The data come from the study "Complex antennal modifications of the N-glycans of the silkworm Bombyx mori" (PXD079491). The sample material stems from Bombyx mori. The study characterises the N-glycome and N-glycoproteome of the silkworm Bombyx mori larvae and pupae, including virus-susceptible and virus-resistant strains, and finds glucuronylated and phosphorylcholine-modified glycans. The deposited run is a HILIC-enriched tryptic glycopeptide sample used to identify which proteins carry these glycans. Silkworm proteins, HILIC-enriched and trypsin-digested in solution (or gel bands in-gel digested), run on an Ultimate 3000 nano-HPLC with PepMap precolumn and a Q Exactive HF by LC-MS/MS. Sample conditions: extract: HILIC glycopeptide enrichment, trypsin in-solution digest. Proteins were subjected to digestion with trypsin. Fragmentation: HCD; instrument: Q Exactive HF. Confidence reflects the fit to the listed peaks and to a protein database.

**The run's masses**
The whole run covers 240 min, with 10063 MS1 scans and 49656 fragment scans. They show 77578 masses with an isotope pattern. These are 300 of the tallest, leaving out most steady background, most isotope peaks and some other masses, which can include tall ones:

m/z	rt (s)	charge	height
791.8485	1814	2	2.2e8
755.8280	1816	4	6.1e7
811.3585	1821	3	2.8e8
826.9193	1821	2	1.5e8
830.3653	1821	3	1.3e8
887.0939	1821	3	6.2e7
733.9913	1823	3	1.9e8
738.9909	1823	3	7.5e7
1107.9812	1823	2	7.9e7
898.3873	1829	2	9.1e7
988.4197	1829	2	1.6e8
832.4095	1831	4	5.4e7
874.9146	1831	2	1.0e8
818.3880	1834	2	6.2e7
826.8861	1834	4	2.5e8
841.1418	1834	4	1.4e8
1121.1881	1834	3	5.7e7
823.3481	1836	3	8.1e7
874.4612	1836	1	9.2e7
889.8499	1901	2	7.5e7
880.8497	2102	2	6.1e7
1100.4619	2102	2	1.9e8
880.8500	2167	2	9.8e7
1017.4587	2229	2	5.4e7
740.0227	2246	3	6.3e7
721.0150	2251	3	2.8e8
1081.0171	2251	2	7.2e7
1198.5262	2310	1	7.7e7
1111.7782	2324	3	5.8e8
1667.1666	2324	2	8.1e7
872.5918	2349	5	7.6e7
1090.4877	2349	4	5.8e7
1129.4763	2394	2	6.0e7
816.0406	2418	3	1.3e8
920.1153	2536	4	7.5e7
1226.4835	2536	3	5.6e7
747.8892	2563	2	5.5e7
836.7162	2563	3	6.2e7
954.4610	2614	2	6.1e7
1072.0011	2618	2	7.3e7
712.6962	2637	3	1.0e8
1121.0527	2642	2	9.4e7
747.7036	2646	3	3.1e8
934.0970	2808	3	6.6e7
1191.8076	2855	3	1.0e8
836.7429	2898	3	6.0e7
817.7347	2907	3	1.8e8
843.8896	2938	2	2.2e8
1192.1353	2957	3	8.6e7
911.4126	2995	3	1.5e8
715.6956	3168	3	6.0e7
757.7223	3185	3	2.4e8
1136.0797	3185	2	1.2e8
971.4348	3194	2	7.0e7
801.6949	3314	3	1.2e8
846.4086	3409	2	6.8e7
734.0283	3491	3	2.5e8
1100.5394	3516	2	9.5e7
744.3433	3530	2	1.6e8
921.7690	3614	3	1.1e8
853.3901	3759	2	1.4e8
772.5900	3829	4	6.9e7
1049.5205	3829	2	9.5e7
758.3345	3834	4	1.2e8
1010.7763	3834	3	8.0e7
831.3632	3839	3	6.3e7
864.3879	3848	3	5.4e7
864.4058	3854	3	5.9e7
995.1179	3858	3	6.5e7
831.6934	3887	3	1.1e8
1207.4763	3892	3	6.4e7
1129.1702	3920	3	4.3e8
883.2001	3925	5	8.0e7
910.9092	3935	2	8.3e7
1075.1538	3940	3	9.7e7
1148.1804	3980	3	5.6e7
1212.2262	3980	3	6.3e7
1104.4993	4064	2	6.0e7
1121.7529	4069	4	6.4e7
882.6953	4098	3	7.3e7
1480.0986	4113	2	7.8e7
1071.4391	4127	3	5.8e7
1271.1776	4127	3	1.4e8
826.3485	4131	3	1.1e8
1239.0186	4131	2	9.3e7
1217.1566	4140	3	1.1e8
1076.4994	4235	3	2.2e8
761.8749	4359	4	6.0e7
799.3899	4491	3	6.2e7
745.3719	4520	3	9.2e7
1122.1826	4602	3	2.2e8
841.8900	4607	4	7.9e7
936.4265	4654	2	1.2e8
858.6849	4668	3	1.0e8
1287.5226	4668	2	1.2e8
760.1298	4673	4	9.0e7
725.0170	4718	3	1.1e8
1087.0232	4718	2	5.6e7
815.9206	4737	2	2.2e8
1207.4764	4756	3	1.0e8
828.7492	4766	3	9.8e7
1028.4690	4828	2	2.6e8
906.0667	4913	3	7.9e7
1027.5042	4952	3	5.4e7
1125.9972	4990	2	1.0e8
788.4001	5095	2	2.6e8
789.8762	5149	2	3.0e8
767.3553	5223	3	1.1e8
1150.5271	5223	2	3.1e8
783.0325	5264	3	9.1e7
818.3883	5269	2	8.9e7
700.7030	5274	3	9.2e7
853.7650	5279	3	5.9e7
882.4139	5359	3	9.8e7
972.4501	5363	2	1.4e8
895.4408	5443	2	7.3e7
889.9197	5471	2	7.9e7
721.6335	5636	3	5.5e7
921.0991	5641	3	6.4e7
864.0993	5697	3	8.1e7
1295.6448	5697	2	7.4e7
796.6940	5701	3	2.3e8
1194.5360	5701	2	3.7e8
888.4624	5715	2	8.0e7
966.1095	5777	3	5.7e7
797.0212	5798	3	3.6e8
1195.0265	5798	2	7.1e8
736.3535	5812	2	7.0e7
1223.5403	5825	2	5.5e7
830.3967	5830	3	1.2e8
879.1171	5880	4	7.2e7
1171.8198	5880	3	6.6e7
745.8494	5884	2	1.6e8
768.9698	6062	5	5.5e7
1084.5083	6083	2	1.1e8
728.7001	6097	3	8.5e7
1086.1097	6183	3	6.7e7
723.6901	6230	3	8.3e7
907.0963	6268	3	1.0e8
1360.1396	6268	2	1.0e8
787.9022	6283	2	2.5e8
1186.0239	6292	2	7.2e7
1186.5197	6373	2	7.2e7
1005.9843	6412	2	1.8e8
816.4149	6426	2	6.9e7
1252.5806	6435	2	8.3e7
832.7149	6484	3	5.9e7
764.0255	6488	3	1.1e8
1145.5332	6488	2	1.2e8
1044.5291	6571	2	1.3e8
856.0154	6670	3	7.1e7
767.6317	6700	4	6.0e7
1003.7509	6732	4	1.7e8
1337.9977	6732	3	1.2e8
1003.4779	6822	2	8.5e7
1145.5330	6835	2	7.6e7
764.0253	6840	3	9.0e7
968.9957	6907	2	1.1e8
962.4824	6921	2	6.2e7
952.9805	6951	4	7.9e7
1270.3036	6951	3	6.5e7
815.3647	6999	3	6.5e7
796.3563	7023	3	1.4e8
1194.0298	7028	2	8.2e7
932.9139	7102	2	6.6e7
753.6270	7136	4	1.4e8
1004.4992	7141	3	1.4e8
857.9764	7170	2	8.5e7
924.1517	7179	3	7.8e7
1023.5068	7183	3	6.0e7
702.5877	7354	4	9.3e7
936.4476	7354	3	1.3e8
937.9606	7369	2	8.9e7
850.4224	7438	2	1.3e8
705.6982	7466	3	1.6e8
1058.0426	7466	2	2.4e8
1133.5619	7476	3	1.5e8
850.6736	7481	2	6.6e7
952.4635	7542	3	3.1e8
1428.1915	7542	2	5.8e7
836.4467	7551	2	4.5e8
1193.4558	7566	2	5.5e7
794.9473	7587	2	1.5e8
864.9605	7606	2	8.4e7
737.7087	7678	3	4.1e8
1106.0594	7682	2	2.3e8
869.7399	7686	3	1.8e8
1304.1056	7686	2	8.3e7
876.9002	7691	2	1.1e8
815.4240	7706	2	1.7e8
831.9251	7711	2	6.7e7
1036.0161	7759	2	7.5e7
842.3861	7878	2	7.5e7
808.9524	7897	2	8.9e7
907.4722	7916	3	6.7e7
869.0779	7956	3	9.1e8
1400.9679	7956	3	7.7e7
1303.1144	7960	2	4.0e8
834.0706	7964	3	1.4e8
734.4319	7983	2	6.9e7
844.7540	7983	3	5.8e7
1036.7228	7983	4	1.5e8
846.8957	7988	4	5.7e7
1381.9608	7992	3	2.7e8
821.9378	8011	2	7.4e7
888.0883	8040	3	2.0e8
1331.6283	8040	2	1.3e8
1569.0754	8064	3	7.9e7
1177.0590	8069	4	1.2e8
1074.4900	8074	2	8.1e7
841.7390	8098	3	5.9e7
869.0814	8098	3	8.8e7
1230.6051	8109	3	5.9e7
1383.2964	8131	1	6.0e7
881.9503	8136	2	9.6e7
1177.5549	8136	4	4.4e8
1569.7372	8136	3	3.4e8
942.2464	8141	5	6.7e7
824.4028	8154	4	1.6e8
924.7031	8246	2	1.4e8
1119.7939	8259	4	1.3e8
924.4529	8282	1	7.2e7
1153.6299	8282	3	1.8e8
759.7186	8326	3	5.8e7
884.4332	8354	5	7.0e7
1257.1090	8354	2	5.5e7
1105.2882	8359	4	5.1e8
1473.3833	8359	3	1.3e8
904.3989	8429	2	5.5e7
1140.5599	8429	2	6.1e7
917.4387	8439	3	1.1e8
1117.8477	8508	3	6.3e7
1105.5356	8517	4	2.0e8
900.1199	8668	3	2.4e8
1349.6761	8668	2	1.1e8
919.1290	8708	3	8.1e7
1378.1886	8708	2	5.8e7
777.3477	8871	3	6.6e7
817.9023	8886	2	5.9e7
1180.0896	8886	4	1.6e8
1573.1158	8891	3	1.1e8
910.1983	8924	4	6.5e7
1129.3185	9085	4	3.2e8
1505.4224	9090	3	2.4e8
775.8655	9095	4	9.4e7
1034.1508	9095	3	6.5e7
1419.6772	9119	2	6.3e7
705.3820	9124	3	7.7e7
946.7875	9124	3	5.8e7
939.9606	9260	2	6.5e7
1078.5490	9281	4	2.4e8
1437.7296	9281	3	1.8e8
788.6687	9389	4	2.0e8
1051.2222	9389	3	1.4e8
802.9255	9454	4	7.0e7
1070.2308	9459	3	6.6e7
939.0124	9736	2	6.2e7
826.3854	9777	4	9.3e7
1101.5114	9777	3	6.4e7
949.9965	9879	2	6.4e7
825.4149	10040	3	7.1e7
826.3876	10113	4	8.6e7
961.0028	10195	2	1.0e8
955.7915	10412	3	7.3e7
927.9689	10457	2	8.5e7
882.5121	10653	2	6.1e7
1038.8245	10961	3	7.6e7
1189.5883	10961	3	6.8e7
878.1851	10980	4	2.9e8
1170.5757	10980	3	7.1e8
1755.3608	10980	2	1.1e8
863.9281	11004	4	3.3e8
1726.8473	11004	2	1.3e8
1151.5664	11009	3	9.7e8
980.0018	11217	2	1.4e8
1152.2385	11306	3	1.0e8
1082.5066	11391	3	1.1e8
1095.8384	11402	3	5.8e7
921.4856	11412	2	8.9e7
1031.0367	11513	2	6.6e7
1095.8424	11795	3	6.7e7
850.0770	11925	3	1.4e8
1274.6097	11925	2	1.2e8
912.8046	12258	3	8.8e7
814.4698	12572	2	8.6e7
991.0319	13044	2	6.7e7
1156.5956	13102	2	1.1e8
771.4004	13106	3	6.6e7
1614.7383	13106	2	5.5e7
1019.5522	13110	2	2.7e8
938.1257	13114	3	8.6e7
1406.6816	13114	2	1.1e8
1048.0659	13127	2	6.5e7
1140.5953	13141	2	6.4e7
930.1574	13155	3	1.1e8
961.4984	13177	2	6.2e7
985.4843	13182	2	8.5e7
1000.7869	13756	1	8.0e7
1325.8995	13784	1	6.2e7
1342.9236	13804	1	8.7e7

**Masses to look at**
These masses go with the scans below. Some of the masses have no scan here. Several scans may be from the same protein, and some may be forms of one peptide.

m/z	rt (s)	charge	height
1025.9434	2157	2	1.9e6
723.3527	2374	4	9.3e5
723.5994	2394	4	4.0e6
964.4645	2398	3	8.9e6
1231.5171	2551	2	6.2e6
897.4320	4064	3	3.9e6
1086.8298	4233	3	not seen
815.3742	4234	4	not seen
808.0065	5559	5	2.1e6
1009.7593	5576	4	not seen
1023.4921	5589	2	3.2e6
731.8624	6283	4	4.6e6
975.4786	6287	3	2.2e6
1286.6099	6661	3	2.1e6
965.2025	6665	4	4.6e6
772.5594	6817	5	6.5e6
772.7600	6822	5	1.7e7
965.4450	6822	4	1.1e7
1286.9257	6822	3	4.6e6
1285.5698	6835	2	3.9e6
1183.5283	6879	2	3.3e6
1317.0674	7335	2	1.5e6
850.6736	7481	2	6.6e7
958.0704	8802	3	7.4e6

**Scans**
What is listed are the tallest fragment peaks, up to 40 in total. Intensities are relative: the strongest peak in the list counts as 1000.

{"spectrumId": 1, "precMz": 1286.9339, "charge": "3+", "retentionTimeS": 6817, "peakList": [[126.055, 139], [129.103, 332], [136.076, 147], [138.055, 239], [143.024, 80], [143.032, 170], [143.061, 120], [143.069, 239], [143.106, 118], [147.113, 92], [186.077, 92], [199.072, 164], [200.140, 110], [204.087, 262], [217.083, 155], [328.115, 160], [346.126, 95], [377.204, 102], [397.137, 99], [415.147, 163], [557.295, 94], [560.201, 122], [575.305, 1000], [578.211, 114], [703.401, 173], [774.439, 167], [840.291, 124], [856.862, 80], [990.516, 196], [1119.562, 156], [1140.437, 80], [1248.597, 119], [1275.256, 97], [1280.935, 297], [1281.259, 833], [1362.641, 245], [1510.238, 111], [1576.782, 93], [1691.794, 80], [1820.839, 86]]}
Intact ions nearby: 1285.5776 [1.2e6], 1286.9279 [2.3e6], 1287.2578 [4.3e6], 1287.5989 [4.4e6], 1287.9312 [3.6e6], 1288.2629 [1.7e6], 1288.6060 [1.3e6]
Sequence: ESESYEN[Deamidated]GKDETDKVVNIEDTLNEESEAKPTTEK (98%)
Source protein: Eukaryotic translation initiation factor 4 gamma 3-like (A0A8R2M965)
Assigned peaks: 129.103 is y1-H2O, 136.076 is imm Y, 147.113 is y1, 199.072 is b2-H2O, 200.140 is AK internal, 217.083 is b2, 328.115 is b3-H2O, 346.126 is b3, 377.204 is y3, 415.147 is b4-H2O, 557.295 is y5-H2O, 575.305 is y5, 578.211 is b5-H2O, 703.401 is y6, 774.439 is y7, 840.291 is b7, 856.862 is b15++, 990.516 is y9, 1119.562 is y10, 1140.437 is b10, 1248.597 is y11, 1281.259 is precursor-NH3+++, 1362.641 is y12, 1510.238 is y27++, 1576.782 is y14, 1691.794 is y15, 1820.839 is y16

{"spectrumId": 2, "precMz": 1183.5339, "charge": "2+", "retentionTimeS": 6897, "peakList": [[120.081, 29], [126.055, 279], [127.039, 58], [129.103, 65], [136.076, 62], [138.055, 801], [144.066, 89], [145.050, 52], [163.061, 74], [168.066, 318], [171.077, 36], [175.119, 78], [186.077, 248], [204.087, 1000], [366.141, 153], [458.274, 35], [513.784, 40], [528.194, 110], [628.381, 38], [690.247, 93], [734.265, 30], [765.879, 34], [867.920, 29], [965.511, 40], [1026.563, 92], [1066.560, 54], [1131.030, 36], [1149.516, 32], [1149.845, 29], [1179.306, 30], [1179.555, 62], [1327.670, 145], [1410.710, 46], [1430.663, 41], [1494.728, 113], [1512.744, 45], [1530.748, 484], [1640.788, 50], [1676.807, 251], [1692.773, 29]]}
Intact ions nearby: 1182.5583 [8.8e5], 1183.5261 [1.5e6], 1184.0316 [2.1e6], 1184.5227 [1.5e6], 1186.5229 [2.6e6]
Sequence: NFTSSIQFVER carrying about 1038 Da of N-glycan of unsettled composition (90%)
Source protein: GOLD domain-containing protein (A0A8R2AEY6)
Assigned peaks: 120.081 is imm F, 138.055 is ox HexNAc fragment, 144.066 is ox HexNAc fragment, 168.066 is ox HexNAc-2H2O, 175.119 is y1, 186.077 is ox HexNAc-H2O, 204.087 is ox HexNAc, 366.141 is ox HexHexNAc, 528.194 is ox Hex2HexNAc, 765.879 is Y1++, 965.511 is y8, 1066.560 is y9, 1327.670 is Y0, 1530.748 is Y1, 1676.807 is Y1+Fuc

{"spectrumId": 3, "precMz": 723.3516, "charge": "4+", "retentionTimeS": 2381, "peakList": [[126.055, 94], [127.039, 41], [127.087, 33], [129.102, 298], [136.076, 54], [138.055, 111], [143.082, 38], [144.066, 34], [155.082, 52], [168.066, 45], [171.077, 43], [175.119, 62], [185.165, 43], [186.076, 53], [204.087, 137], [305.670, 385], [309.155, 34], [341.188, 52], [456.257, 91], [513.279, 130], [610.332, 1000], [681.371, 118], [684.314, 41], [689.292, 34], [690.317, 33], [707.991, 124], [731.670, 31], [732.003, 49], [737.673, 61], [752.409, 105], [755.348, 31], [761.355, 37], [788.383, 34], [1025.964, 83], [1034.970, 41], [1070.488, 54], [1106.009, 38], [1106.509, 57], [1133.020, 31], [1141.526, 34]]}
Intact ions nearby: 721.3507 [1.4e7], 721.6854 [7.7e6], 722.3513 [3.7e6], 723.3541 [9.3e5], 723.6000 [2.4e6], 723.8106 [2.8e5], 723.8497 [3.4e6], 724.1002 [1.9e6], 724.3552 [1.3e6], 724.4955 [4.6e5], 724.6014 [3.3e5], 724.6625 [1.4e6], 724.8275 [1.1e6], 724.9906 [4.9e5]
Sequence: LVKPSGPNNNNSNNNGGGSSGTAAAPGPSPR (60%)
Source protein: LsmAD domain-containing protein (A0A8R2M2H2), if the peptide is right
Assigned peaks: 127.087 is GP-CO internal, 143.082 is AA internal, 155.082 is GP internal, 175.119 is y1, 185.165 is a2, 305.670 is y6++, 341.188 is y7++, 456.257 is y4, 513.279 is y5, 610.332 is y6, 681.371 is y7, 752.409 is y8, 1025.964 is b22-NH3++

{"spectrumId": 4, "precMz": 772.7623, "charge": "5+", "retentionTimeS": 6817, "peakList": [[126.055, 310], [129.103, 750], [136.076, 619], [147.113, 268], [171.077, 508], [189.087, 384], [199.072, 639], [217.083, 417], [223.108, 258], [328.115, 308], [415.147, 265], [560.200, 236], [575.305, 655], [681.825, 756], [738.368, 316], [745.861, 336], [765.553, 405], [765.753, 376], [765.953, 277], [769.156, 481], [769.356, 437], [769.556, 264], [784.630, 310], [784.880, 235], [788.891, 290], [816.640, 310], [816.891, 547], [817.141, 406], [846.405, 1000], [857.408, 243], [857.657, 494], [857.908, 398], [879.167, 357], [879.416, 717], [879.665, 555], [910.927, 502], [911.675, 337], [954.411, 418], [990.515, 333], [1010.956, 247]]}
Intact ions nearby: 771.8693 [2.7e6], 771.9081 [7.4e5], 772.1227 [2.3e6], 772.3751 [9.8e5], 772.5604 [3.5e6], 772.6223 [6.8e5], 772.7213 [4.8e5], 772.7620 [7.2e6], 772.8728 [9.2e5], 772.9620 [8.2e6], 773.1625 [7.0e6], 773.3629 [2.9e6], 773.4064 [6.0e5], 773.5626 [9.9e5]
Sequence: ESESYEN[Deamidated]GKDETDKVVNIEDTLNEESEAKPTTEK as its M+1 isotope (55%); else ESESYENGKDETDKVVNIEDTLNEESEAKPTTEK as its M+2 isotope (25%); else ESESYENGKDETDKVVN[Deamidated]IEDTLNEESEAKPTTEK as its M+1 isotope (10%)
Source protein: Eukaryotic translation initiation factor 4 gamma 3-like (A0A8R2M965)
Assigned peaks for the first candidate: 129.103 is y1-H2O, 136.076 is imm Y, 147.113 is y1, 189.087 is a2, 199.072 is b2-H2O, 217.083 is b2, 328.115 is b3-H2O, 415.147 is b4-H2O, 575.305 is y5, 681.825 is y12++, 738.368 is y13++, 769.156 is precursor-NH3^5, 769.356 is precursor-NH3^5 iso1, 769.556 is precursor-NH3^5 iso2, 788.891 is y14++, 846.405 is y15++, 910.927 is y16++, 954.411 is b17-H2O++, 990.515 is y9, 1010.956 is b18-H2O++

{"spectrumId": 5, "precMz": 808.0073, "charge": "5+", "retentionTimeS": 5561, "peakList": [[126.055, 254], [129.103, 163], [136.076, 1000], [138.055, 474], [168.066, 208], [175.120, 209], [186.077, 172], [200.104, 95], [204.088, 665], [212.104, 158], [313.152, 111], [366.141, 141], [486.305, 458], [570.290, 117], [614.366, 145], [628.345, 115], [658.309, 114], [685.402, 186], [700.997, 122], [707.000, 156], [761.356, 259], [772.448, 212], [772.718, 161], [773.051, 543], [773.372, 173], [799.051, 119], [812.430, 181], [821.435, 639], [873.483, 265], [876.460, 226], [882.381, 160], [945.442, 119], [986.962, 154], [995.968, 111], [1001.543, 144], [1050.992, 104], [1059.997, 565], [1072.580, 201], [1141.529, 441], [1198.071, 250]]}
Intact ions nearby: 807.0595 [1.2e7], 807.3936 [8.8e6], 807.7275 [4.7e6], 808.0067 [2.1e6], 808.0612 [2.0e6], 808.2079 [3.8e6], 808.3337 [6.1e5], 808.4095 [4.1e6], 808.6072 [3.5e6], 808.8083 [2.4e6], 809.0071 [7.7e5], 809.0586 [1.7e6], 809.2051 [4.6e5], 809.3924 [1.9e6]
Sequence: ASTPHRPVEC[Carbamidomethyl]YHPTGAAGTQYIPNTTGVAQTSAQPTLR (90%)
Source protein: Eukaryotic translation initiation factor 4 gamma 3-like (A0A8R2M965)
Assigned peaks: 136.076 is imm Y, 175.120 is y1, 200.104 is AQ internal, 212.104 is PN internal, 313.152 is PNT internal, 486.305 is y4, 570.290 is PNTTGV internal, 614.366 is y5, 685.402 is y6, 707.000 is b20+++, 761.356 is b21+++, 799.051 is b22+++, 812.430 is y16-H2O++, 821.435 is y16++, 873.483 is y8, 945.442 is b18++, 986.962 is b19-H2O++, 995.968 is b19++, 1001.543 is y9, 1050.992 is b20-H2O++, 1059.997 is b20++, 1072.580 is y10, 1141.529 is b21++, 1198.071 is b22++

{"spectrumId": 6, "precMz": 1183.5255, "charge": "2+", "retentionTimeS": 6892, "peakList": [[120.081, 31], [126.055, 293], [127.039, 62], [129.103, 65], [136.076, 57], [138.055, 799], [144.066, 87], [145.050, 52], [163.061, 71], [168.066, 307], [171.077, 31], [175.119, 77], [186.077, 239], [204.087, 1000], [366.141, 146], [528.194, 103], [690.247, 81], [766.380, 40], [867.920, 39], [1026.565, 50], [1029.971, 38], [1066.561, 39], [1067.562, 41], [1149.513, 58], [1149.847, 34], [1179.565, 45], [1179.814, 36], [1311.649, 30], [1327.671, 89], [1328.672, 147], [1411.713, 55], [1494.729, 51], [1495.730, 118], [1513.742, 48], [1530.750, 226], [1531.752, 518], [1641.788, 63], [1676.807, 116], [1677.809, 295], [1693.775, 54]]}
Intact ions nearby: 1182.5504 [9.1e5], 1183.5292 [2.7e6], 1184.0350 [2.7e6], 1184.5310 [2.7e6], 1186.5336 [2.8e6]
Sequence: N[Glycan:HexNAc2Hex3Fuc1]FTSSIQFVER (90%)
Source protein: GOLD domain-containing protein (A0A8R2AEY6)
Assigned peaks: 120.081 is imm F, 138.055 is ox HexNAc fragment, 144.066 is ox HexNAc fragment, 168.066 is ox HexNAc-2H2O, 175.119 is y1, 186.077 is ox HexNAc-H2O, 204.087 is ox HexNAc, 366.141 is ox HexHexNAc, 528.194 is ox Hex2HexNAc, 1066.561 is y9, 1067.562 is y9 iso1, 1327.671 is Y0, 1530.750 is Y1, 1676.807 is Y1+Fuc

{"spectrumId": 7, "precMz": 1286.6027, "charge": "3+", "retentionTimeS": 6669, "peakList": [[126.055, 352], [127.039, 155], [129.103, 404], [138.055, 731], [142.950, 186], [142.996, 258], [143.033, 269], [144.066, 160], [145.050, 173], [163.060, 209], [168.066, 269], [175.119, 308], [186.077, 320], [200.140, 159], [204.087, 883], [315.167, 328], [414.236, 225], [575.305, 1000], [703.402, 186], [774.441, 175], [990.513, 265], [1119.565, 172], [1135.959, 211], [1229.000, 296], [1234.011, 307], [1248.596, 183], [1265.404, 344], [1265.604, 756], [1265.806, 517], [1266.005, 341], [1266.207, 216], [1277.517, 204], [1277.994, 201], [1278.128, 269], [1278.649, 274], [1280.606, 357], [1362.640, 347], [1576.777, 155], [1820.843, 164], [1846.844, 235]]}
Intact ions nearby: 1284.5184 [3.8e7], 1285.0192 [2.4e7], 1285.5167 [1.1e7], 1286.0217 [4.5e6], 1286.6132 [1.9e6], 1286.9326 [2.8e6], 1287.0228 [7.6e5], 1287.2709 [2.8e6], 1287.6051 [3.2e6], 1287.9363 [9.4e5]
Relative to scan 1, this peptide measures about 0.99 Da lighter. Shared peaks include that scan's y6, y7, y9, y10, y11, y12, y14 and y16.
Sequence: ESESYENGKDETDKVVNIEDTLNEESEAKPTTEK (90%)
Source protein: Eukaryotic translation initiation factor 4 gamma 3-like (A0A8R2M965)
Assigned peaks: 129.103 is y1-H2O, 575.305 is y5, 703.402 is y6, 774.441 is y7, 990.513 is y9, 1119.565 is y10, 1248.596 is y11, 1362.640 is y12, 1576.777 is y14, 1820.843 is y16

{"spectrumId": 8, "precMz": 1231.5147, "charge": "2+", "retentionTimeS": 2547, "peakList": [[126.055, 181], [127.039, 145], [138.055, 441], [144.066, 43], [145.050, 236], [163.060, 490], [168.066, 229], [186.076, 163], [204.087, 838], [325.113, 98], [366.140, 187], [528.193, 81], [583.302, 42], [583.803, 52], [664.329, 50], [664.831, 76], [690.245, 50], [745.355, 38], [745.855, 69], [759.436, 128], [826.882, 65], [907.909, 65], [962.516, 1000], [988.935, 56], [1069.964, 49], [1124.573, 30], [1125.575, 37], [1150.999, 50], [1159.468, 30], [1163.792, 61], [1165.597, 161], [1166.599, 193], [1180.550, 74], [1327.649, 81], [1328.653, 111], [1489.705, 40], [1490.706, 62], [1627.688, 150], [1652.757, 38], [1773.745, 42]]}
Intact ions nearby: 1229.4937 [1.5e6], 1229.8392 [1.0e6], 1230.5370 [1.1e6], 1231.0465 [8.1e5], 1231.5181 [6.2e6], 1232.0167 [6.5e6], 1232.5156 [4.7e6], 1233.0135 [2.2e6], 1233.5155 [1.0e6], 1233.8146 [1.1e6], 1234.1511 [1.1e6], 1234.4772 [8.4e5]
Sequence: unidentified

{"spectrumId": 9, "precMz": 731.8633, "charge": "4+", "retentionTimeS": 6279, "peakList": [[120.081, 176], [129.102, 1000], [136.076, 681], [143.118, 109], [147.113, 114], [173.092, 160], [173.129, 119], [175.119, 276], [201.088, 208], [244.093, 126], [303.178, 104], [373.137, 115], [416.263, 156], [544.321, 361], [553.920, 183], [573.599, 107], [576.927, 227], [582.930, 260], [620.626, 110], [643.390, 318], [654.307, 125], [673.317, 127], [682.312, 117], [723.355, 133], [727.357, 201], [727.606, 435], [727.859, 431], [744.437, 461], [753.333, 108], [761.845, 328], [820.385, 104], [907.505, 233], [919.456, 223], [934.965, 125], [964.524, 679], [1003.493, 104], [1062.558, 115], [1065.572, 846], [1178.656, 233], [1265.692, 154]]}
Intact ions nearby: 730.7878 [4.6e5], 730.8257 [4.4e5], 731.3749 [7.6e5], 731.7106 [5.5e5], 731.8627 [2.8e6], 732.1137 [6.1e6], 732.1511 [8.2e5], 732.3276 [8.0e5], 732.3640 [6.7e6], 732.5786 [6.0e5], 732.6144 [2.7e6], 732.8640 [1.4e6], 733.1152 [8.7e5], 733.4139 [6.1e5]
Sequence: KNEEVYGVHSTYDHSLTGYTVQLQR (99%)
Source protein: LsmAD domain-containing protein (A0A8R2M2H2)
Assigned peaks: 136.076 is imm Y, 175.119 is y1, 244.093 is NE internal, 303.178 is y2, 373.137 is NEE internal, 416.263 is y3, 544.321 is y4, 553.920 is b14+++, 582.930 is b15+++, 620.626 is b16+++, 643.390 is y5, 654.307 is b17+++, 673.317 is b18+++, 727.357 is precursor-H2O++++, 727.606 is precursor-NH3++++, 727.859 is precursor-NH3++++ iso1, 744.437 is y6, 753.333 is b13-NH3++, 761.845 is b13++, 820.385 is b7, 907.505 is y7, 919.456 is b8, 934.965 is y16++, 964.524 is y8, 1003.493 is y17++, 1065.572 is y9, 1178.656 is y10, 1265.692 is y11

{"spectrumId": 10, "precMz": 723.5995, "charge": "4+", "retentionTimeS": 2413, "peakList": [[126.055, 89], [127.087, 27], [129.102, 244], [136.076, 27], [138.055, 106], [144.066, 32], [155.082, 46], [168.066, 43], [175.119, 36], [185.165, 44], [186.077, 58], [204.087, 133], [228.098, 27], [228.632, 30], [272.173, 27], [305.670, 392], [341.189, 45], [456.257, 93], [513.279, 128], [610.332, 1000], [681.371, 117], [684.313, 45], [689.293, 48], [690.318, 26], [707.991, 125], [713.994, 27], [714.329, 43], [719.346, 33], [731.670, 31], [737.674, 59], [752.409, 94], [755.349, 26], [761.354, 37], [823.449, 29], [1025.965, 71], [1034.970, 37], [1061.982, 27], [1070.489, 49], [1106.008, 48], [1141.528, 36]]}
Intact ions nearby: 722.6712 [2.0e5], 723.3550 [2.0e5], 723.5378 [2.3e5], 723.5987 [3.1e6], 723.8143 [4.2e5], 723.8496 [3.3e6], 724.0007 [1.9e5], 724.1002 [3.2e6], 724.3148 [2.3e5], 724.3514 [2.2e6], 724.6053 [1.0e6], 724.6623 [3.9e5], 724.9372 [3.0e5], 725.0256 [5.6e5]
Sequence: LVKPSGPNNNNSNNN[Deamidated]GGGSSGTAAAPGPSPR (40%); else LVKPSGPNNNNSNN[Deamidated]NGGGSSGTAAAPGPSPR (5%); else LVKPSGPNNNNSN[Deamidated]NNGGGSSGTAAAPGPSPR (5%); else LVKPSGPNNNN[Deamidated]SNNNGGGSSGTAAAPGPSPR (5%)
Source protein: LsmAD domain-containing protein (A0A8R2M2H2), if the peptide is right
Assigned peaks for the first candidate: 127.087 is GP-CO internal, 155.082 is GP internal, 175.119 is y1, 185.165 is a2, 228.632 is y4++, 272.173 is y2, 305.670 is y6++, 341.189 is y7++, 456.257 is y4, 513.279 is y5, 610.332 is y6, 681.371 is y7, 719.346 is precursor-NH3++++, 752.409 is y8, 823.449 is y9, 1025.965 is b22-H2O++, 1034.970 is b22++, 1061.982 is b23-NH3++, 1070.489 is b23++, 1106.008 is b24++, 1141.528 is b25++

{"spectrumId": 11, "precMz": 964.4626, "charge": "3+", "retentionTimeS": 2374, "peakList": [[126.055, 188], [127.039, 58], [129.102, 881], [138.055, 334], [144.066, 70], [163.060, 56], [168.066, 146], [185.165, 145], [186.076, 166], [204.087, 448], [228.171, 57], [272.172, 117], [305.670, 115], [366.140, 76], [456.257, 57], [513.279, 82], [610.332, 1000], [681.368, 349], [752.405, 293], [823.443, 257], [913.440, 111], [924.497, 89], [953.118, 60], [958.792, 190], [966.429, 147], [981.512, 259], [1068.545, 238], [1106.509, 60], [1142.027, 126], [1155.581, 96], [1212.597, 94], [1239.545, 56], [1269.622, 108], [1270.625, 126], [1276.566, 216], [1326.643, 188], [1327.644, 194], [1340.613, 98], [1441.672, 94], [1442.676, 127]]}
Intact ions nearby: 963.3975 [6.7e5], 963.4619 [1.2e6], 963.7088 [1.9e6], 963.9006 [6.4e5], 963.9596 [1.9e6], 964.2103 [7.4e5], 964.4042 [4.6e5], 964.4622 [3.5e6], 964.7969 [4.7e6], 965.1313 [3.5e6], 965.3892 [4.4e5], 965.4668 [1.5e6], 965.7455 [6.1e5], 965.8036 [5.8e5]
Sequence: LVKPSGPNNNNSNNN[Deamidated]GGGSSGTAAAPGPSPR (80%)
Source protein: LsmAD domain-containing protein (A0A8R2M2H2), if the peptide is right
Assigned peaks: 185.165 is a2, 228.171 is VK internal, 272.172 is y2, 305.670 is y6++, 456.257 is y4, 513.279 is y5, 610.332 is y6, 681.368 is y7, 752.405 is y8, 823.443 is y9, 924.497 is y10, 958.792 is precursor-NH3+++, 981.512 is y11, 1068.545 is y12, 1155.581 is y13, 1212.597 is y14, 1269.622 is y15, 1270.625 is y15 iso1, 1326.643 is y16, 1327.644 is y16 iso1, 1441.672 is y17, 1442.676 is y17 iso1

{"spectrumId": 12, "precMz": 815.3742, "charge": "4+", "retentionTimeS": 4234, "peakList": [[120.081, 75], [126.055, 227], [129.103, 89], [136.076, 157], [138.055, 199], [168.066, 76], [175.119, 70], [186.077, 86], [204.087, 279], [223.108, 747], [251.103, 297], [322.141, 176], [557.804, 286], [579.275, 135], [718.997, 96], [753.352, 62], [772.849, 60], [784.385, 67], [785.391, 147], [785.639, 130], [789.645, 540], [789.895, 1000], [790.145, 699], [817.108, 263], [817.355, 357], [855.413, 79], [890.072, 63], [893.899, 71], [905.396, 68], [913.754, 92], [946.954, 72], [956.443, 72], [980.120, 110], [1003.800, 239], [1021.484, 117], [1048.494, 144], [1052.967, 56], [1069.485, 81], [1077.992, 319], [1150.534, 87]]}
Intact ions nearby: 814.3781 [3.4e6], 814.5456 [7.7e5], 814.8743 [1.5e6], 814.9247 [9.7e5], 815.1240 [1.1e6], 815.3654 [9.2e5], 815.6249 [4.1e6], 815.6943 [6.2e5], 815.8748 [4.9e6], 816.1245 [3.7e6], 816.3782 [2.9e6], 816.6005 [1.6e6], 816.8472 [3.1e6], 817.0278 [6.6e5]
Sequence: SYAAQAGGYHVPPFAPHHHQNSPNNGSSGSGK (60%)
Source protein: LsmAD domain-containing protein (A0A8R2M2H2), if the peptide is right
Assigned peaks: 120.081 is imm F, 129.103 is y1-H2O, 136.076 is imm Y, 223.108 is a2, 251.103 is b2, 322.141 is b3, 579.275 is y7

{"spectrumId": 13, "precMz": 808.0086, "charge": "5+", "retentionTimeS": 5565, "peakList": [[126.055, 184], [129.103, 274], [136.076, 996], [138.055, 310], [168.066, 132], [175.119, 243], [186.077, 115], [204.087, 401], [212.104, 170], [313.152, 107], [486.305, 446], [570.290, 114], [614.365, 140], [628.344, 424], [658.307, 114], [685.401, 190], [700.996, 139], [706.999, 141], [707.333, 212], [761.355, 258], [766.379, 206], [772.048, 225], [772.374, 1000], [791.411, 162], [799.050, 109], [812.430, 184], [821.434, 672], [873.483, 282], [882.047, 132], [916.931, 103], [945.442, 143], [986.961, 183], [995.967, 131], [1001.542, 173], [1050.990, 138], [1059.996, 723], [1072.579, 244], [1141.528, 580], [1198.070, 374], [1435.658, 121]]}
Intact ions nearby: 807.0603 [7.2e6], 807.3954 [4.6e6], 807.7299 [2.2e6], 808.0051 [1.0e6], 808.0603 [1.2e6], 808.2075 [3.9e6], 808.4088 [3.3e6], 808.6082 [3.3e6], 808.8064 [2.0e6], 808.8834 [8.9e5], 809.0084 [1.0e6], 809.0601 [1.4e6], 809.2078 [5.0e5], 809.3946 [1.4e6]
The same precursor as scan 5 and at about the same time. The peaks in common include scan 5's y1, y4, y5, y6, y8, y9, y10 and y16++.
Sequence: ASTPHRPVEC[Carbamidomethyl]YHPTGAAGTQYIPNTTGVAQTSAQPTLR (90%)
Source protein: Eukaryotic translation initiation factor 4 gamma 3-like (A0A8R2M965)
Assigned peaks: 136.076 is imm Y, 175.119 is y1, 212.104 is PN internal, 313.152 is PNT internal, 486.305 is y4, 570.290 is PNTTGV internal, 614.365 is y5, 685.401 is y6, 706.999 is b20+++, 707.333 is b20+++ iso1, 761.355 is b21+++, 799.050 is b22+++, 812.430 is y16-H2O++, 821.434 is y16++, 873.483 is y8, 916.931 is b17++, 945.442 is b18++, 986.961 is b19-H2O++, 995.967 is b19++, 1001.542 is y9, 1050.990 is b20-H2O++, 1059.996 is b20++, 1072.579 is y10, 1141.528 is b21++, 1198.070 is b22++, 1435.658 is b12

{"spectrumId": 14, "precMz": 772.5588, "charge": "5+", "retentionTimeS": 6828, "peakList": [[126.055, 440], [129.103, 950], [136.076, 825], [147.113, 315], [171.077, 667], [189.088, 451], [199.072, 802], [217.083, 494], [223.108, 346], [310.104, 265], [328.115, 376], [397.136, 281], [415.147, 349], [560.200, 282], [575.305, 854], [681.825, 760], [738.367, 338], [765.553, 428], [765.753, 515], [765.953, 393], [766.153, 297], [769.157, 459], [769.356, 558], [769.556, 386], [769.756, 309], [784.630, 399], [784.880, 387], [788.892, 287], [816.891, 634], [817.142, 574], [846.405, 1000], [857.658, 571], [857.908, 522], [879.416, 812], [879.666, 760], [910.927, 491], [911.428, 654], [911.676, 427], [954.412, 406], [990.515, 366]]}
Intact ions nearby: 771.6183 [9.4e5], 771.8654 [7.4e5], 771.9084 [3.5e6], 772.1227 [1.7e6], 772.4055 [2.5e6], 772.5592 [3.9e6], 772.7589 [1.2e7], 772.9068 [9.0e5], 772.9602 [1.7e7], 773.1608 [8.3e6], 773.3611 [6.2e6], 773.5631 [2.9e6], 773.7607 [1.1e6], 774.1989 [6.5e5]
The same neutral mass as scan 1, in a different charge state and at about the same time. Recurring here: scan 1's b2, y1, y5 and y9.
Sequence: ESESYEN[Deamidated]GKDETDKVVNIEDTLNEESEAKPTTEK (60%); else ESESYENGKDETDKVVNIEDTLNEESEAKPTTEK as its M+1 isotope (10%); else ESESYENGKDETDKVVN[Deamidated]IEDTLNEESEAKPTTEK (10%)
Source protein: Eukaryotic translation initiation factor 4 gamma 3-like (A0A8R2M965)
Assigned peaks for the first candidate: 129.103 is y1-H2O, 136.076 is imm Y, 147.113 is y1, 189.088 is a2, 199.072 is b2-H2O, 217.083 is b2, 328.115 is b3-H2O, 415.147 is b4-H2O, 575.305 is y5, 681.825 is y12++, 738.367 is y13++, 769.157 is precursor-NH3^5, 769.356 is precursor-NH3^5 iso1, 769.556 is precursor-NH3^5 iso2, 769.756 is precursor-NH3^5 iso3, 788.892 is y14++, 846.405 is y15++, 910.927 is y16++, 911.428 is y16++ iso1, 954.412 is b17-H2O++, 990.515 is y9

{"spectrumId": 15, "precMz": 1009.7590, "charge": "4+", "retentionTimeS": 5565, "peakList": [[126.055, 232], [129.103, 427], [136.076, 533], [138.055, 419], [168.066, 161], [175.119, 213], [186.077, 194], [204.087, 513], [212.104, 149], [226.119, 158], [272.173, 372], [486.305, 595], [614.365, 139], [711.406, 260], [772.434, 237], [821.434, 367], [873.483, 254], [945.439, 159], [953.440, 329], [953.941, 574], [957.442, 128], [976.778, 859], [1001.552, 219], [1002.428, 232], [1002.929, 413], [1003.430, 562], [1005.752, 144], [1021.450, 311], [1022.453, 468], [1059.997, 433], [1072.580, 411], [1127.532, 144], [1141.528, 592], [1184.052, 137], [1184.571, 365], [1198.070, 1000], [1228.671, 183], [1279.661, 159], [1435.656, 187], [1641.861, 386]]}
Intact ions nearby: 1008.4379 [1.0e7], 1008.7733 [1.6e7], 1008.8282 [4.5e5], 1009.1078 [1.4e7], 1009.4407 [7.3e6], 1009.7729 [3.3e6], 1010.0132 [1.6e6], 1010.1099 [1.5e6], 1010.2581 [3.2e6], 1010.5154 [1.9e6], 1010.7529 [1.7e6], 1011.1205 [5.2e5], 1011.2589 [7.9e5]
Same neutral mass as scan 13, at another charge and at about the same time. Shared peaks include scan 13's b21++, b22++, y1, y4, y5, y8, y10 and y16++.
Sequence: ASTPHRPVEC[Carbamidomethyl]YHPTGAAGTQYIPNTTGVAQTSAQPTLR (90%)
Source protein: Eukaryotic translation initiation factor 4 gamma 3-like (A0A8R2M965)
Assigned peaks: 136.076 is imm Y, 175.119 is y1, 212.104 is PN internal, 226.119 is QP internal, 486.305 is y4, 614.365 is y5, 772.434 is y7, 821.434 is y16++, 873.483 is y8, 945.439 is b18++, 1059.997 is b20++, 1072.580 is y10, 1141.528 is b21++, 1198.070 is b22++, 1228.671 is y12, 1435.656 is b12, 1641.861 is y16

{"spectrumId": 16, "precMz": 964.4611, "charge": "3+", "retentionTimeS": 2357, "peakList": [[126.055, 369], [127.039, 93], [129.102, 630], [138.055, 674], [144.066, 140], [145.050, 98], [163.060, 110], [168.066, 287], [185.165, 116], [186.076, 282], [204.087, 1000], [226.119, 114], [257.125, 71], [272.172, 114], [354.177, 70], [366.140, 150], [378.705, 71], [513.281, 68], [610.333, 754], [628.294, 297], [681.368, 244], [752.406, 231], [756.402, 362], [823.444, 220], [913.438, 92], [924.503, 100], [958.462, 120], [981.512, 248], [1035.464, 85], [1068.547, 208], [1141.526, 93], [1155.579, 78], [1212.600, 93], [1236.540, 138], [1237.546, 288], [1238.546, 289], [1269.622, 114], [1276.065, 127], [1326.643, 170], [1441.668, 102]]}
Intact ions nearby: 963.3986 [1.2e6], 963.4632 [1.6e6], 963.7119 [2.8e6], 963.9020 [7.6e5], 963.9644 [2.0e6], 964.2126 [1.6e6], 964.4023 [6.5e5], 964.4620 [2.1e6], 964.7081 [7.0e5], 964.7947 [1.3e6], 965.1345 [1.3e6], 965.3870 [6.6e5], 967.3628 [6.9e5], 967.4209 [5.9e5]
Sequence: LVKPSGPNNNNSNNN[Deamidated]GGGSSGTAAAPGPSPR (80%)
Source protein: LsmAD domain-containing protein (A0A8R2M2H2), if the peptide is right
Assigned peaks: 185.165 is a2, 226.119 is APG internal, 272.172 is y2, 513.281 is y5, 610.333 is y6, 681.368 is y7, 752.406 is y8, 823.444 is y9, 958.462 is precursor-H2O+++, 981.512 is y11, 1068.547 is y12, 1141.526 is b25++, 1155.579 is y13, 1212.600 is y14, 1269.622 is y15, 1276.065 is y28++, 1326.643 is y16, 1441.668 is y17

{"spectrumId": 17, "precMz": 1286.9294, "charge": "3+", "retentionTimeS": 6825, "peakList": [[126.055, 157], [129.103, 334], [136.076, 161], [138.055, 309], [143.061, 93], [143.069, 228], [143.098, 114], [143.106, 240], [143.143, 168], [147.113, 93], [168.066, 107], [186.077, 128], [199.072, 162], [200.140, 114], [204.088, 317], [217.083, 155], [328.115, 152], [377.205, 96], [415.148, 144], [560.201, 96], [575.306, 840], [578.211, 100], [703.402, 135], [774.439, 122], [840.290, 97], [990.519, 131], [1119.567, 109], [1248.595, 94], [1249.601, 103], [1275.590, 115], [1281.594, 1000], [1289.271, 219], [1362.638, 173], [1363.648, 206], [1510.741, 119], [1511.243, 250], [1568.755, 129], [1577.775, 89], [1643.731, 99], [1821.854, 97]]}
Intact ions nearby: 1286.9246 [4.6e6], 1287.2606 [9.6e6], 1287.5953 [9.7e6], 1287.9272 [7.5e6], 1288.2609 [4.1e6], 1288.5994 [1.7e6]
Same precursor as scan 1 and at about the same time. Recurring here: scan 1's y3, y5, y6, y7, y9, y10, y11 and y12.
Sequence: ESESYEN[Deamidated]GKDETDKVVNIEDTLNEESEAKPTTEK (60%); else ESESYENGKDETDKVVNIEDTLN[Deamidated]EESEAKPTTEK (15%); else ESESYENGKDETDKVVN[Deamidated]IEDTLNEESEAKPTTEK (5%)
Source protein: Eukaryotic translation initiation factor 4 gamma 3-like (A0A8R2M965)
Assigned peaks for the first candidate: 129.103 is y1-H2O, 136.076 is imm Y, 147.113 is y1, 199.072 is b2-H2O, 217.083 is b2, 328.115 is b3-H2O, 377.205 is y3, 415.148 is b4-H2O, 575.306 is y5, 578.211 is b5-H2O, 703.402 is y6, 774.439 is y7, 840.290 is b7, 990.519 is y9, 1119.567 is y10, 1248.595 is y11, 1249.601 is y11 iso1, 1362.638 is y12, 1363.648 is y12 iso1, 1821.854 is y32++

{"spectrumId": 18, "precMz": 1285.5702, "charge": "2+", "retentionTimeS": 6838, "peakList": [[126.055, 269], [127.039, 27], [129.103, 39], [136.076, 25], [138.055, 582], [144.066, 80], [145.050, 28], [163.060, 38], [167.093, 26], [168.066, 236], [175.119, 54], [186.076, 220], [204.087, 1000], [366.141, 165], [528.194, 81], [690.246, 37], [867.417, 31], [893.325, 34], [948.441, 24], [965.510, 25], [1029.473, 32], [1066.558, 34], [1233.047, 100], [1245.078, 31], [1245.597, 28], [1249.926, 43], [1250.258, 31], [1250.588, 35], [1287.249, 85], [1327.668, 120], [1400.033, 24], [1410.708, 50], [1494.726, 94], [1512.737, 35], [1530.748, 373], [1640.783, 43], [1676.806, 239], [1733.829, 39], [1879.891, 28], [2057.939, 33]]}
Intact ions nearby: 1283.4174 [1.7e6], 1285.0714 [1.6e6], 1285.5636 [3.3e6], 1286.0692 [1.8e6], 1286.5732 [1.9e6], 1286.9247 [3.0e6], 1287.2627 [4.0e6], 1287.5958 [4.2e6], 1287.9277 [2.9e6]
Sequence: N[Glycan:HexNAc3Hex3Fuc1]FTSSIQFVER as its M+1 isotope (90%)
Source protein: GOLD domain-containing protein (A0A8R2AEY6)
Assigned peaks: 138.055 is ox HexNAc fragment, 144.066 is ox HexNAc fragment, 168.066 is ox HexNAc-2H2O, 175.119 is y1, 186.076 is ox HexNAc-H2O, 204.087 is ox HexNAc, 366.141 is ox HexHexNAc, 528.194 is ox Hex2HexNAc, 867.417 is Y2++, 948.441 is Y3++, 965.510 is y8, 1029.473 is Y4++, 1066.558 is y9, 1327.668 is Y0, 1530.748 is Y1, 1676.806 is Y1+Fuc, 1733.829 is Y2, 1879.891 is Y2+Fuc, 2057.939 is Y4

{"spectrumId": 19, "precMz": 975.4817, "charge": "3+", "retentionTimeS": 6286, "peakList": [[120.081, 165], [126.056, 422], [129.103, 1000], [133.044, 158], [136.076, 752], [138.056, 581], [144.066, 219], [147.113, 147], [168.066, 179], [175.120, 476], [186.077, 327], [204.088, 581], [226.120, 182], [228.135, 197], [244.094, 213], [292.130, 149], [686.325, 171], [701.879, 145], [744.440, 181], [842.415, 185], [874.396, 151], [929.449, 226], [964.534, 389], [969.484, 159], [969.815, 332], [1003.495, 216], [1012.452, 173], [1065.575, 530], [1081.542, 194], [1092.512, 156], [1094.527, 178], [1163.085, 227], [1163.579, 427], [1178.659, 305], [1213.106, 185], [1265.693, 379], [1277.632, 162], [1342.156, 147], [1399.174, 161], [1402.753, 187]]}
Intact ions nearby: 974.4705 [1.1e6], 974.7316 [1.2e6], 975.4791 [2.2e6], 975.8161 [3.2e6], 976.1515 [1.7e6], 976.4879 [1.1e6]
The same neutral mass as scan 9, in a different charge state and at about the same time. Shared peaks include that scan's y1, y6, y8, y9, y10, y11 and y17++.
Sequence: KNEEVYGVHSTYDHSLTGYTVQLQR (90%)
Source protein: LsmAD domain-containing protein (A0A8R2M2H2)
Assigned peaks: 136.076 is imm Y, 175.120 is y1, 226.120 is b2-NH3, 228.135 is VQ internal, 244.094 is NE internal, 701.879 is y12++, 744.440 is y6, 964.534 is y8, 969.484 is precursor-H2O+++, 969.815 is precursor-NH3+++, 1003.495 is y17++, 1065.575 is y9, 1081.542 is y19++, 1178.659 is y10, 1265.693 is y11, 1402.753 is y12
Probable second peptide in the scan: ATGAVSHQVNEIC[Carbamidomethyl]YGMDYSGVTESGHR, 3+, precursor 975.77. Ions: 686.325 is y6, 842.415 is y8, 929.449 is y9, 1092.512 is y10, 1094.527 is b11

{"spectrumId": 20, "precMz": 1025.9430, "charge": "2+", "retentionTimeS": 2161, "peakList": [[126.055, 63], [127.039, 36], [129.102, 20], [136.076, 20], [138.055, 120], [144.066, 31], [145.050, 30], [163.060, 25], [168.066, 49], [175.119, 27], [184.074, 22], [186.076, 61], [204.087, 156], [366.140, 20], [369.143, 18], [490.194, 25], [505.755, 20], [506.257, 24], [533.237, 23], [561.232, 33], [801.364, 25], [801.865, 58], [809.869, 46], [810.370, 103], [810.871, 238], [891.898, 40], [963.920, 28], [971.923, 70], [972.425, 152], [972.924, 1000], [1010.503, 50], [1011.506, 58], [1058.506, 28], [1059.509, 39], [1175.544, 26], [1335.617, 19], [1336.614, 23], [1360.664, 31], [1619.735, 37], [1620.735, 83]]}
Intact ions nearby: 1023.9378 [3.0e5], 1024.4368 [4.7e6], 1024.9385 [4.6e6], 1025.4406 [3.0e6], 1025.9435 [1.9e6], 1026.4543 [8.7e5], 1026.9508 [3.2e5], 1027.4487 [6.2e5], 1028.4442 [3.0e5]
Sequence: TTMAGHNYPSQNQSSANSR (60%)
Source protein: Eukaryotic translation initiation factor 4 gamma 3-like (A0A8R2M965), if the peptide is right
Assigned peaks: 136.076 is imm Y, 175.119 is y1, 1175.544 is y11

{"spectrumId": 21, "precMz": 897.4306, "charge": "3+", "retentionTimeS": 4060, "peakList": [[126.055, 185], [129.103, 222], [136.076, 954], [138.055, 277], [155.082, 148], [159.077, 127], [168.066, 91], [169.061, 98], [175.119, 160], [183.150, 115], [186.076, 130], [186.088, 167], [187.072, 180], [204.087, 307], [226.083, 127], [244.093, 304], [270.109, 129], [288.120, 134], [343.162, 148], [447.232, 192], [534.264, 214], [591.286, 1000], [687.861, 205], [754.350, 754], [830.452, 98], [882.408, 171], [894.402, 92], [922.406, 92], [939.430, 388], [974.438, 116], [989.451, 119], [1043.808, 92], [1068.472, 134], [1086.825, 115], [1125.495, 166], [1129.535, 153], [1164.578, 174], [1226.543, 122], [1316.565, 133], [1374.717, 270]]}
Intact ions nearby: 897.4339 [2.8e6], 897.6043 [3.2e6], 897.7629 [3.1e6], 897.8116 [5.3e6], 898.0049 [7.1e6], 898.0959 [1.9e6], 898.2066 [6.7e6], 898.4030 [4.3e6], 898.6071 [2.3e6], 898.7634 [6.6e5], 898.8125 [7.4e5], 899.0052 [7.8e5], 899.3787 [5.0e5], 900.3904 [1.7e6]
Sequence: ATDPDKAN[Deamidated]GNTTEPLSETTKEDLNK (45%); else ATDPDKANGN[Deamidated]TTEPLSETTKEDLNK (10%)
Source protein: Eukaryotic translation initiation factor 4 gamma 3-like (A0A8R2M965), if the peptide is right
Assigned peaks for the first candidate: 129.103 is y1-H2O, 155.082 is b2-H2O, 270.109 is b3-H2O, 288.120 is b3, 687.861 is y12++, 1068.472 is b11-H2O, 1164.578 is y10, 1316.565 is b13, 1374.717 is y12

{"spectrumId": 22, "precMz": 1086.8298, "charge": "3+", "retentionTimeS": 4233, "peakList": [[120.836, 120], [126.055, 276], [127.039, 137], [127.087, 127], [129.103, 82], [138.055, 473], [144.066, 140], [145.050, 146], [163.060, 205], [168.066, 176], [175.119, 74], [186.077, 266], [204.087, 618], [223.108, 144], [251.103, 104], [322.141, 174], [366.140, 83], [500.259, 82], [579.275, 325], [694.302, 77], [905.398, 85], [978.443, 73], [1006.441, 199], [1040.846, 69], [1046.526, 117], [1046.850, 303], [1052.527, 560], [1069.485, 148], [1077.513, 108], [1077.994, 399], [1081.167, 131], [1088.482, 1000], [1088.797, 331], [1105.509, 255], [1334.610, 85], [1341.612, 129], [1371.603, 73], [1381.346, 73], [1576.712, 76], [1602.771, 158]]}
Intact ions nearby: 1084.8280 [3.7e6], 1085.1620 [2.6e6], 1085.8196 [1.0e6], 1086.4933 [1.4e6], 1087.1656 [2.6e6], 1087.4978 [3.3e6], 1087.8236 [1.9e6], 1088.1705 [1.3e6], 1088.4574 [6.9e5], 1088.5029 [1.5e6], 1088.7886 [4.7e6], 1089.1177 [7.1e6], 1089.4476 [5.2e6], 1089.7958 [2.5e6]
Sequence: SYAAQAGGYHVPPFAPHHHQNSPNNGSSGSGK (60%)
Source protein: LsmAD domain-containing protein (A0A8R2M2H2), if the peptide is right
Assigned peaks: 129.103 is y1-H2O, 223.108 is a2, 251.103 is b2, 322.141 is b3, 579.275 is y7, 978.443 is a10, 1006.441 is b10, 1077.513 is b20++, 1081.167 is precursor-NH3+++, 1088.482 is b11-NH3, 1105.509 is b11

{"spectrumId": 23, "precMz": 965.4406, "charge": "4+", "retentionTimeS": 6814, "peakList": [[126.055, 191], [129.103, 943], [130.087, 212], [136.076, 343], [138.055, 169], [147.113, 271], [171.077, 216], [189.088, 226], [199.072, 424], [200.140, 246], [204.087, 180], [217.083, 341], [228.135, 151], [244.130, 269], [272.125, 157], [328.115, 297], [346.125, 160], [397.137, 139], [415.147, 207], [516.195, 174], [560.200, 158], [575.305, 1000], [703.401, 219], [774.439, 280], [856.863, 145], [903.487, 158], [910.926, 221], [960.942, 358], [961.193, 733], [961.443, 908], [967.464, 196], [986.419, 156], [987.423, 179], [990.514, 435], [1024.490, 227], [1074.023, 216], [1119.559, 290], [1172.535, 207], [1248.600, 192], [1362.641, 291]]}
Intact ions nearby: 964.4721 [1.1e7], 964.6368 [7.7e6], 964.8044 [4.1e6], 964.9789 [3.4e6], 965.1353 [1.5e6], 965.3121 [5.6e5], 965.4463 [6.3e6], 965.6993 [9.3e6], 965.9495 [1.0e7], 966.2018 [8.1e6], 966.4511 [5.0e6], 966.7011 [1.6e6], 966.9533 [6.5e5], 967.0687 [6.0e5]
The same neutral mass as scan 1, at another charge and at about the same time. The peaks in common include scan 1's y1, y5, y6, y7, y9, y10, y11 and y12.
Sequence: ESESYEN[Deamidated]GKDETDKVVNIEDTLNEESEAKPTTEK (70%)
Source protein: Eukaryotic translation initiation factor 4 gamma 3-like (A0A8R2M965), if the peptide is right
Assigned peaks: 129.103 is y1-H2O, 130.087 is y1-NH3, 136.076 is imm Y, 147.113 is y1, 189.088 is a2, 199.072 is b2-H2O, 200.140 is AK internal, 217.083 is b2, 228.135 is NI internal, 244.130 is KD internal, 328.115 is b3-H2O, 346.125 is b3, 415.147 is b4-H2O, 575.305 is y5, 703.401 is y6, 774.439 is y7, 856.863 is b15++, 903.487 is y8, 910.926 is y16++, 960.942 is precursor-H2O++++, 961.193 is precursor-NH3++++, 961.443 is precursor-NH3++++ iso1, 967.464 is y17++, 990.514 is y9, 1024.490 is y18++, 1074.023 is y19++, 1119.559 is y10, 1248.600 is y11, 1362.641 is y12

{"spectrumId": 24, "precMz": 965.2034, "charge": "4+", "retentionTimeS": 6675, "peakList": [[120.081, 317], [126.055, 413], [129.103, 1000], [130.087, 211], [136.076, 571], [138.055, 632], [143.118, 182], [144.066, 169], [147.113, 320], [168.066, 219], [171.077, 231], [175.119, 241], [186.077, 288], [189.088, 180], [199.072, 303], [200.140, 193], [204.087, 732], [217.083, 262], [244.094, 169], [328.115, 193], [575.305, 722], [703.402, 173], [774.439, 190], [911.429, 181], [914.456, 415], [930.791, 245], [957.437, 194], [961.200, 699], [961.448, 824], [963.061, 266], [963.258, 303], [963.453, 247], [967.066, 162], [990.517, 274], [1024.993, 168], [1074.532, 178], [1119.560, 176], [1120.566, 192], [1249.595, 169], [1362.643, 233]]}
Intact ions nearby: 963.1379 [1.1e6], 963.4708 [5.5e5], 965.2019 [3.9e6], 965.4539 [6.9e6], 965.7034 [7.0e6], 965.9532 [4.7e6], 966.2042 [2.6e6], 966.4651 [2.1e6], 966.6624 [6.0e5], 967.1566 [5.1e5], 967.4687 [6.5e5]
The same neutral mass as scan 7, at another charge and at about the same time. The peaks in common include that scan's y5, y6, y7, y9, y10 and y12.
Sequence: ESESYENGKDETDKVVNIEDTLNEESEAKPTTEK (60%)
Source protein: Eukaryotic translation initiation factor 4 gamma 3-like (A0A8R2M965), if the peptide is right
Assigned peaks: 129.103 is y1-H2O, 130.087 is y1-NH3, 136.076 is imm Y, 147.113 is y1, 189.088 is a2, 199.072 is b2-H2O, 217.083 is b2, 328.115 is b3-H2O, 575.305 is y5, 703.402 is y6, 774.439 is y7, 990.517 is y9, 1119.560 is y10, 1120.566 is y10 iso1, 1362.643 is y12

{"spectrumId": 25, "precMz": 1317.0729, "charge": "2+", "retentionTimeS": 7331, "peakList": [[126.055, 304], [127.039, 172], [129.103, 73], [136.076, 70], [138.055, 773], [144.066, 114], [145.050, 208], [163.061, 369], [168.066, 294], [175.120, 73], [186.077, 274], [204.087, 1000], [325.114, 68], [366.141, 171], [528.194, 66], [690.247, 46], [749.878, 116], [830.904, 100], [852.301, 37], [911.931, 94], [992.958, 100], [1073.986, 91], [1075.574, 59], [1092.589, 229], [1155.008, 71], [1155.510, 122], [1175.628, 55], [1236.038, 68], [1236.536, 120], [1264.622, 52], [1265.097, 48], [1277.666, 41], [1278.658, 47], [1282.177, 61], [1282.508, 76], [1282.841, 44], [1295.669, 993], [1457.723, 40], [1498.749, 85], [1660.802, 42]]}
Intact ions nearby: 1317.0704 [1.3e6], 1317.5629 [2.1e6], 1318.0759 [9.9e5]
Sequence: none found

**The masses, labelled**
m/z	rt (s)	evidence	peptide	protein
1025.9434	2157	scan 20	TTMAGHNYPSQNQSSANSR (uncertain)	Eukaryotic translation initiation factor 4 gamma 3-like (A0A8R2M965), if the peptide is right
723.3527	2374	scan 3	LVKPSGPNNNNSNNNGGGSSGTAAAPGPSPR (uncertain)	LsmAD domain-containing protein (A0A8R2M2H2), if the peptide is right
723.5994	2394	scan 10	LVKPSGPNNNNSNNN[Deamidated]GGGSSGTAAAPGPSPR (only a guess)	LsmAD domain-containing protein (A0A8R2M2H2), if the peptide is right
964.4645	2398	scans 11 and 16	LVKPSGPNNNNSNNN[Deamidated]GGGSSGTAAAPGPSPR (uncertain)	LsmAD domain-containing protein (A0A8R2M2H2), if the peptide is right
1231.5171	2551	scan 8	unlabelled	-
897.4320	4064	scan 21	ATDPDKAN[Deamidated]GNTTEPLSETTKEDLNK (only a guess)	Eukaryotic translation initiation factor 4 gamma 3-like (A0A8R2M965), if the peptide is right
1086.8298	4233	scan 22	SYAAQAGGYHVPPFAPHHHQNSPNNGSSGSGK (uncertain)	LsmAD domain-containing protein (A0A8R2M2H2), if the peptide is right
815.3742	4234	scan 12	SYAAQAGGYHVPPFAPHHHQNSPNNGSSGSGK (uncertain)	LsmAD domain-containing protein (A0A8R2M2H2), if the peptide is right
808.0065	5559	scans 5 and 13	ASTPHRPVEC[Carbamidomethyl]YHPTGAAGTQYIPNTTGVAQTSAQPTLR	Eukaryotic translation initiation factor 4 gamma 3-like (A0A8R2M965)
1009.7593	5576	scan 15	ASTPHRPVEC[Carbamidomethyl]YHPTGAAGTQYIPNTTGVAQTSAQPTLR	Eukaryotic translation initiation factor 4 gamma 3-like (A0A8R2M965)
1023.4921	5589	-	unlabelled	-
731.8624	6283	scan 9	KNEEVYGVHSTYDHSLTGYTVQLQR	LsmAD domain-containing protein (A0A8R2M2H2)
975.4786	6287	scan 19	KNEEVYGVHSTYDHSLTGYTVQLQR	LsmAD domain-containing protein (A0A8R2M2H2)
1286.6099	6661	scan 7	ESESYENGKDETDKVVNIEDTLNEESEAKPTTEK	Eukaryotic translation initiation factor 4 gamma 3-like (A0A8R2M965)
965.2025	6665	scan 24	ESESYENGKDETDKVVNIEDTLNEESEAKPTTEK (uncertain)	Eukaryotic translation initiation factor 4 gamma 3-like (A0A8R2M965), if the peptide is right
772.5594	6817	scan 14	ESESYEN[Deamidated]GKDETDKVVNIEDTLNEESEAKPTTEK (modification uncertain)	Eukaryotic translation initiation factor 4 gamma 3-like (A0A8R2M965)
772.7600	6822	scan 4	ESESYEN[Deamidated]GKDETDKVVNIEDTLNEESEAKPTTEK as its M+1 isotope (uncertain)	Eukaryotic translation initiation factor 4 gamma 3-like (A0A8R2M965)
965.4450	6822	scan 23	ESESYEN[Deamidated]GKDETDKVVNIEDTLNEESEAKPTTEK (uncertain)	Eukaryotic translation initiation factor 4 gamma 3-like (A0A8R2M965), if the peptide is right
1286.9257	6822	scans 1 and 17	ESESYEN[Deamidated]GKDETDKVVNIEDTLNEESEAKPTTEK	Eukaryotic translation initiation factor 4 gamma 3-like (A0A8R2M965)
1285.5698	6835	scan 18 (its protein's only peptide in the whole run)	N[Glycan:HexNAc3Hex3Fuc1]FTSSIQFVER as its M+1 isotope	GOLD domain-containing protein (A0A8R2AEY6) (rests on one peptide)
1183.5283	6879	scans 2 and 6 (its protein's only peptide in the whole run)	NFTSSIQFVER plus an N-glycan near 1038 Da; its composition is open	GOLD domain-containing protein (A0A8R2AEY6) (rests on one peptide)
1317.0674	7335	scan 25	unlabelled	-
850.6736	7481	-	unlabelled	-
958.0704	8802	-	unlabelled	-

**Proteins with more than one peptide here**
- Scans 1, 4, 5, 7, 13, 14, 15 and 17: 2 peptides of Eukaryotic translation initiation factor 4 gamma 3-like (A0A8R2M965). These scans cover residues 23-60 and 748-781 of its 1764 residues. Scans 20, 21, 23 and 24 may belong here too.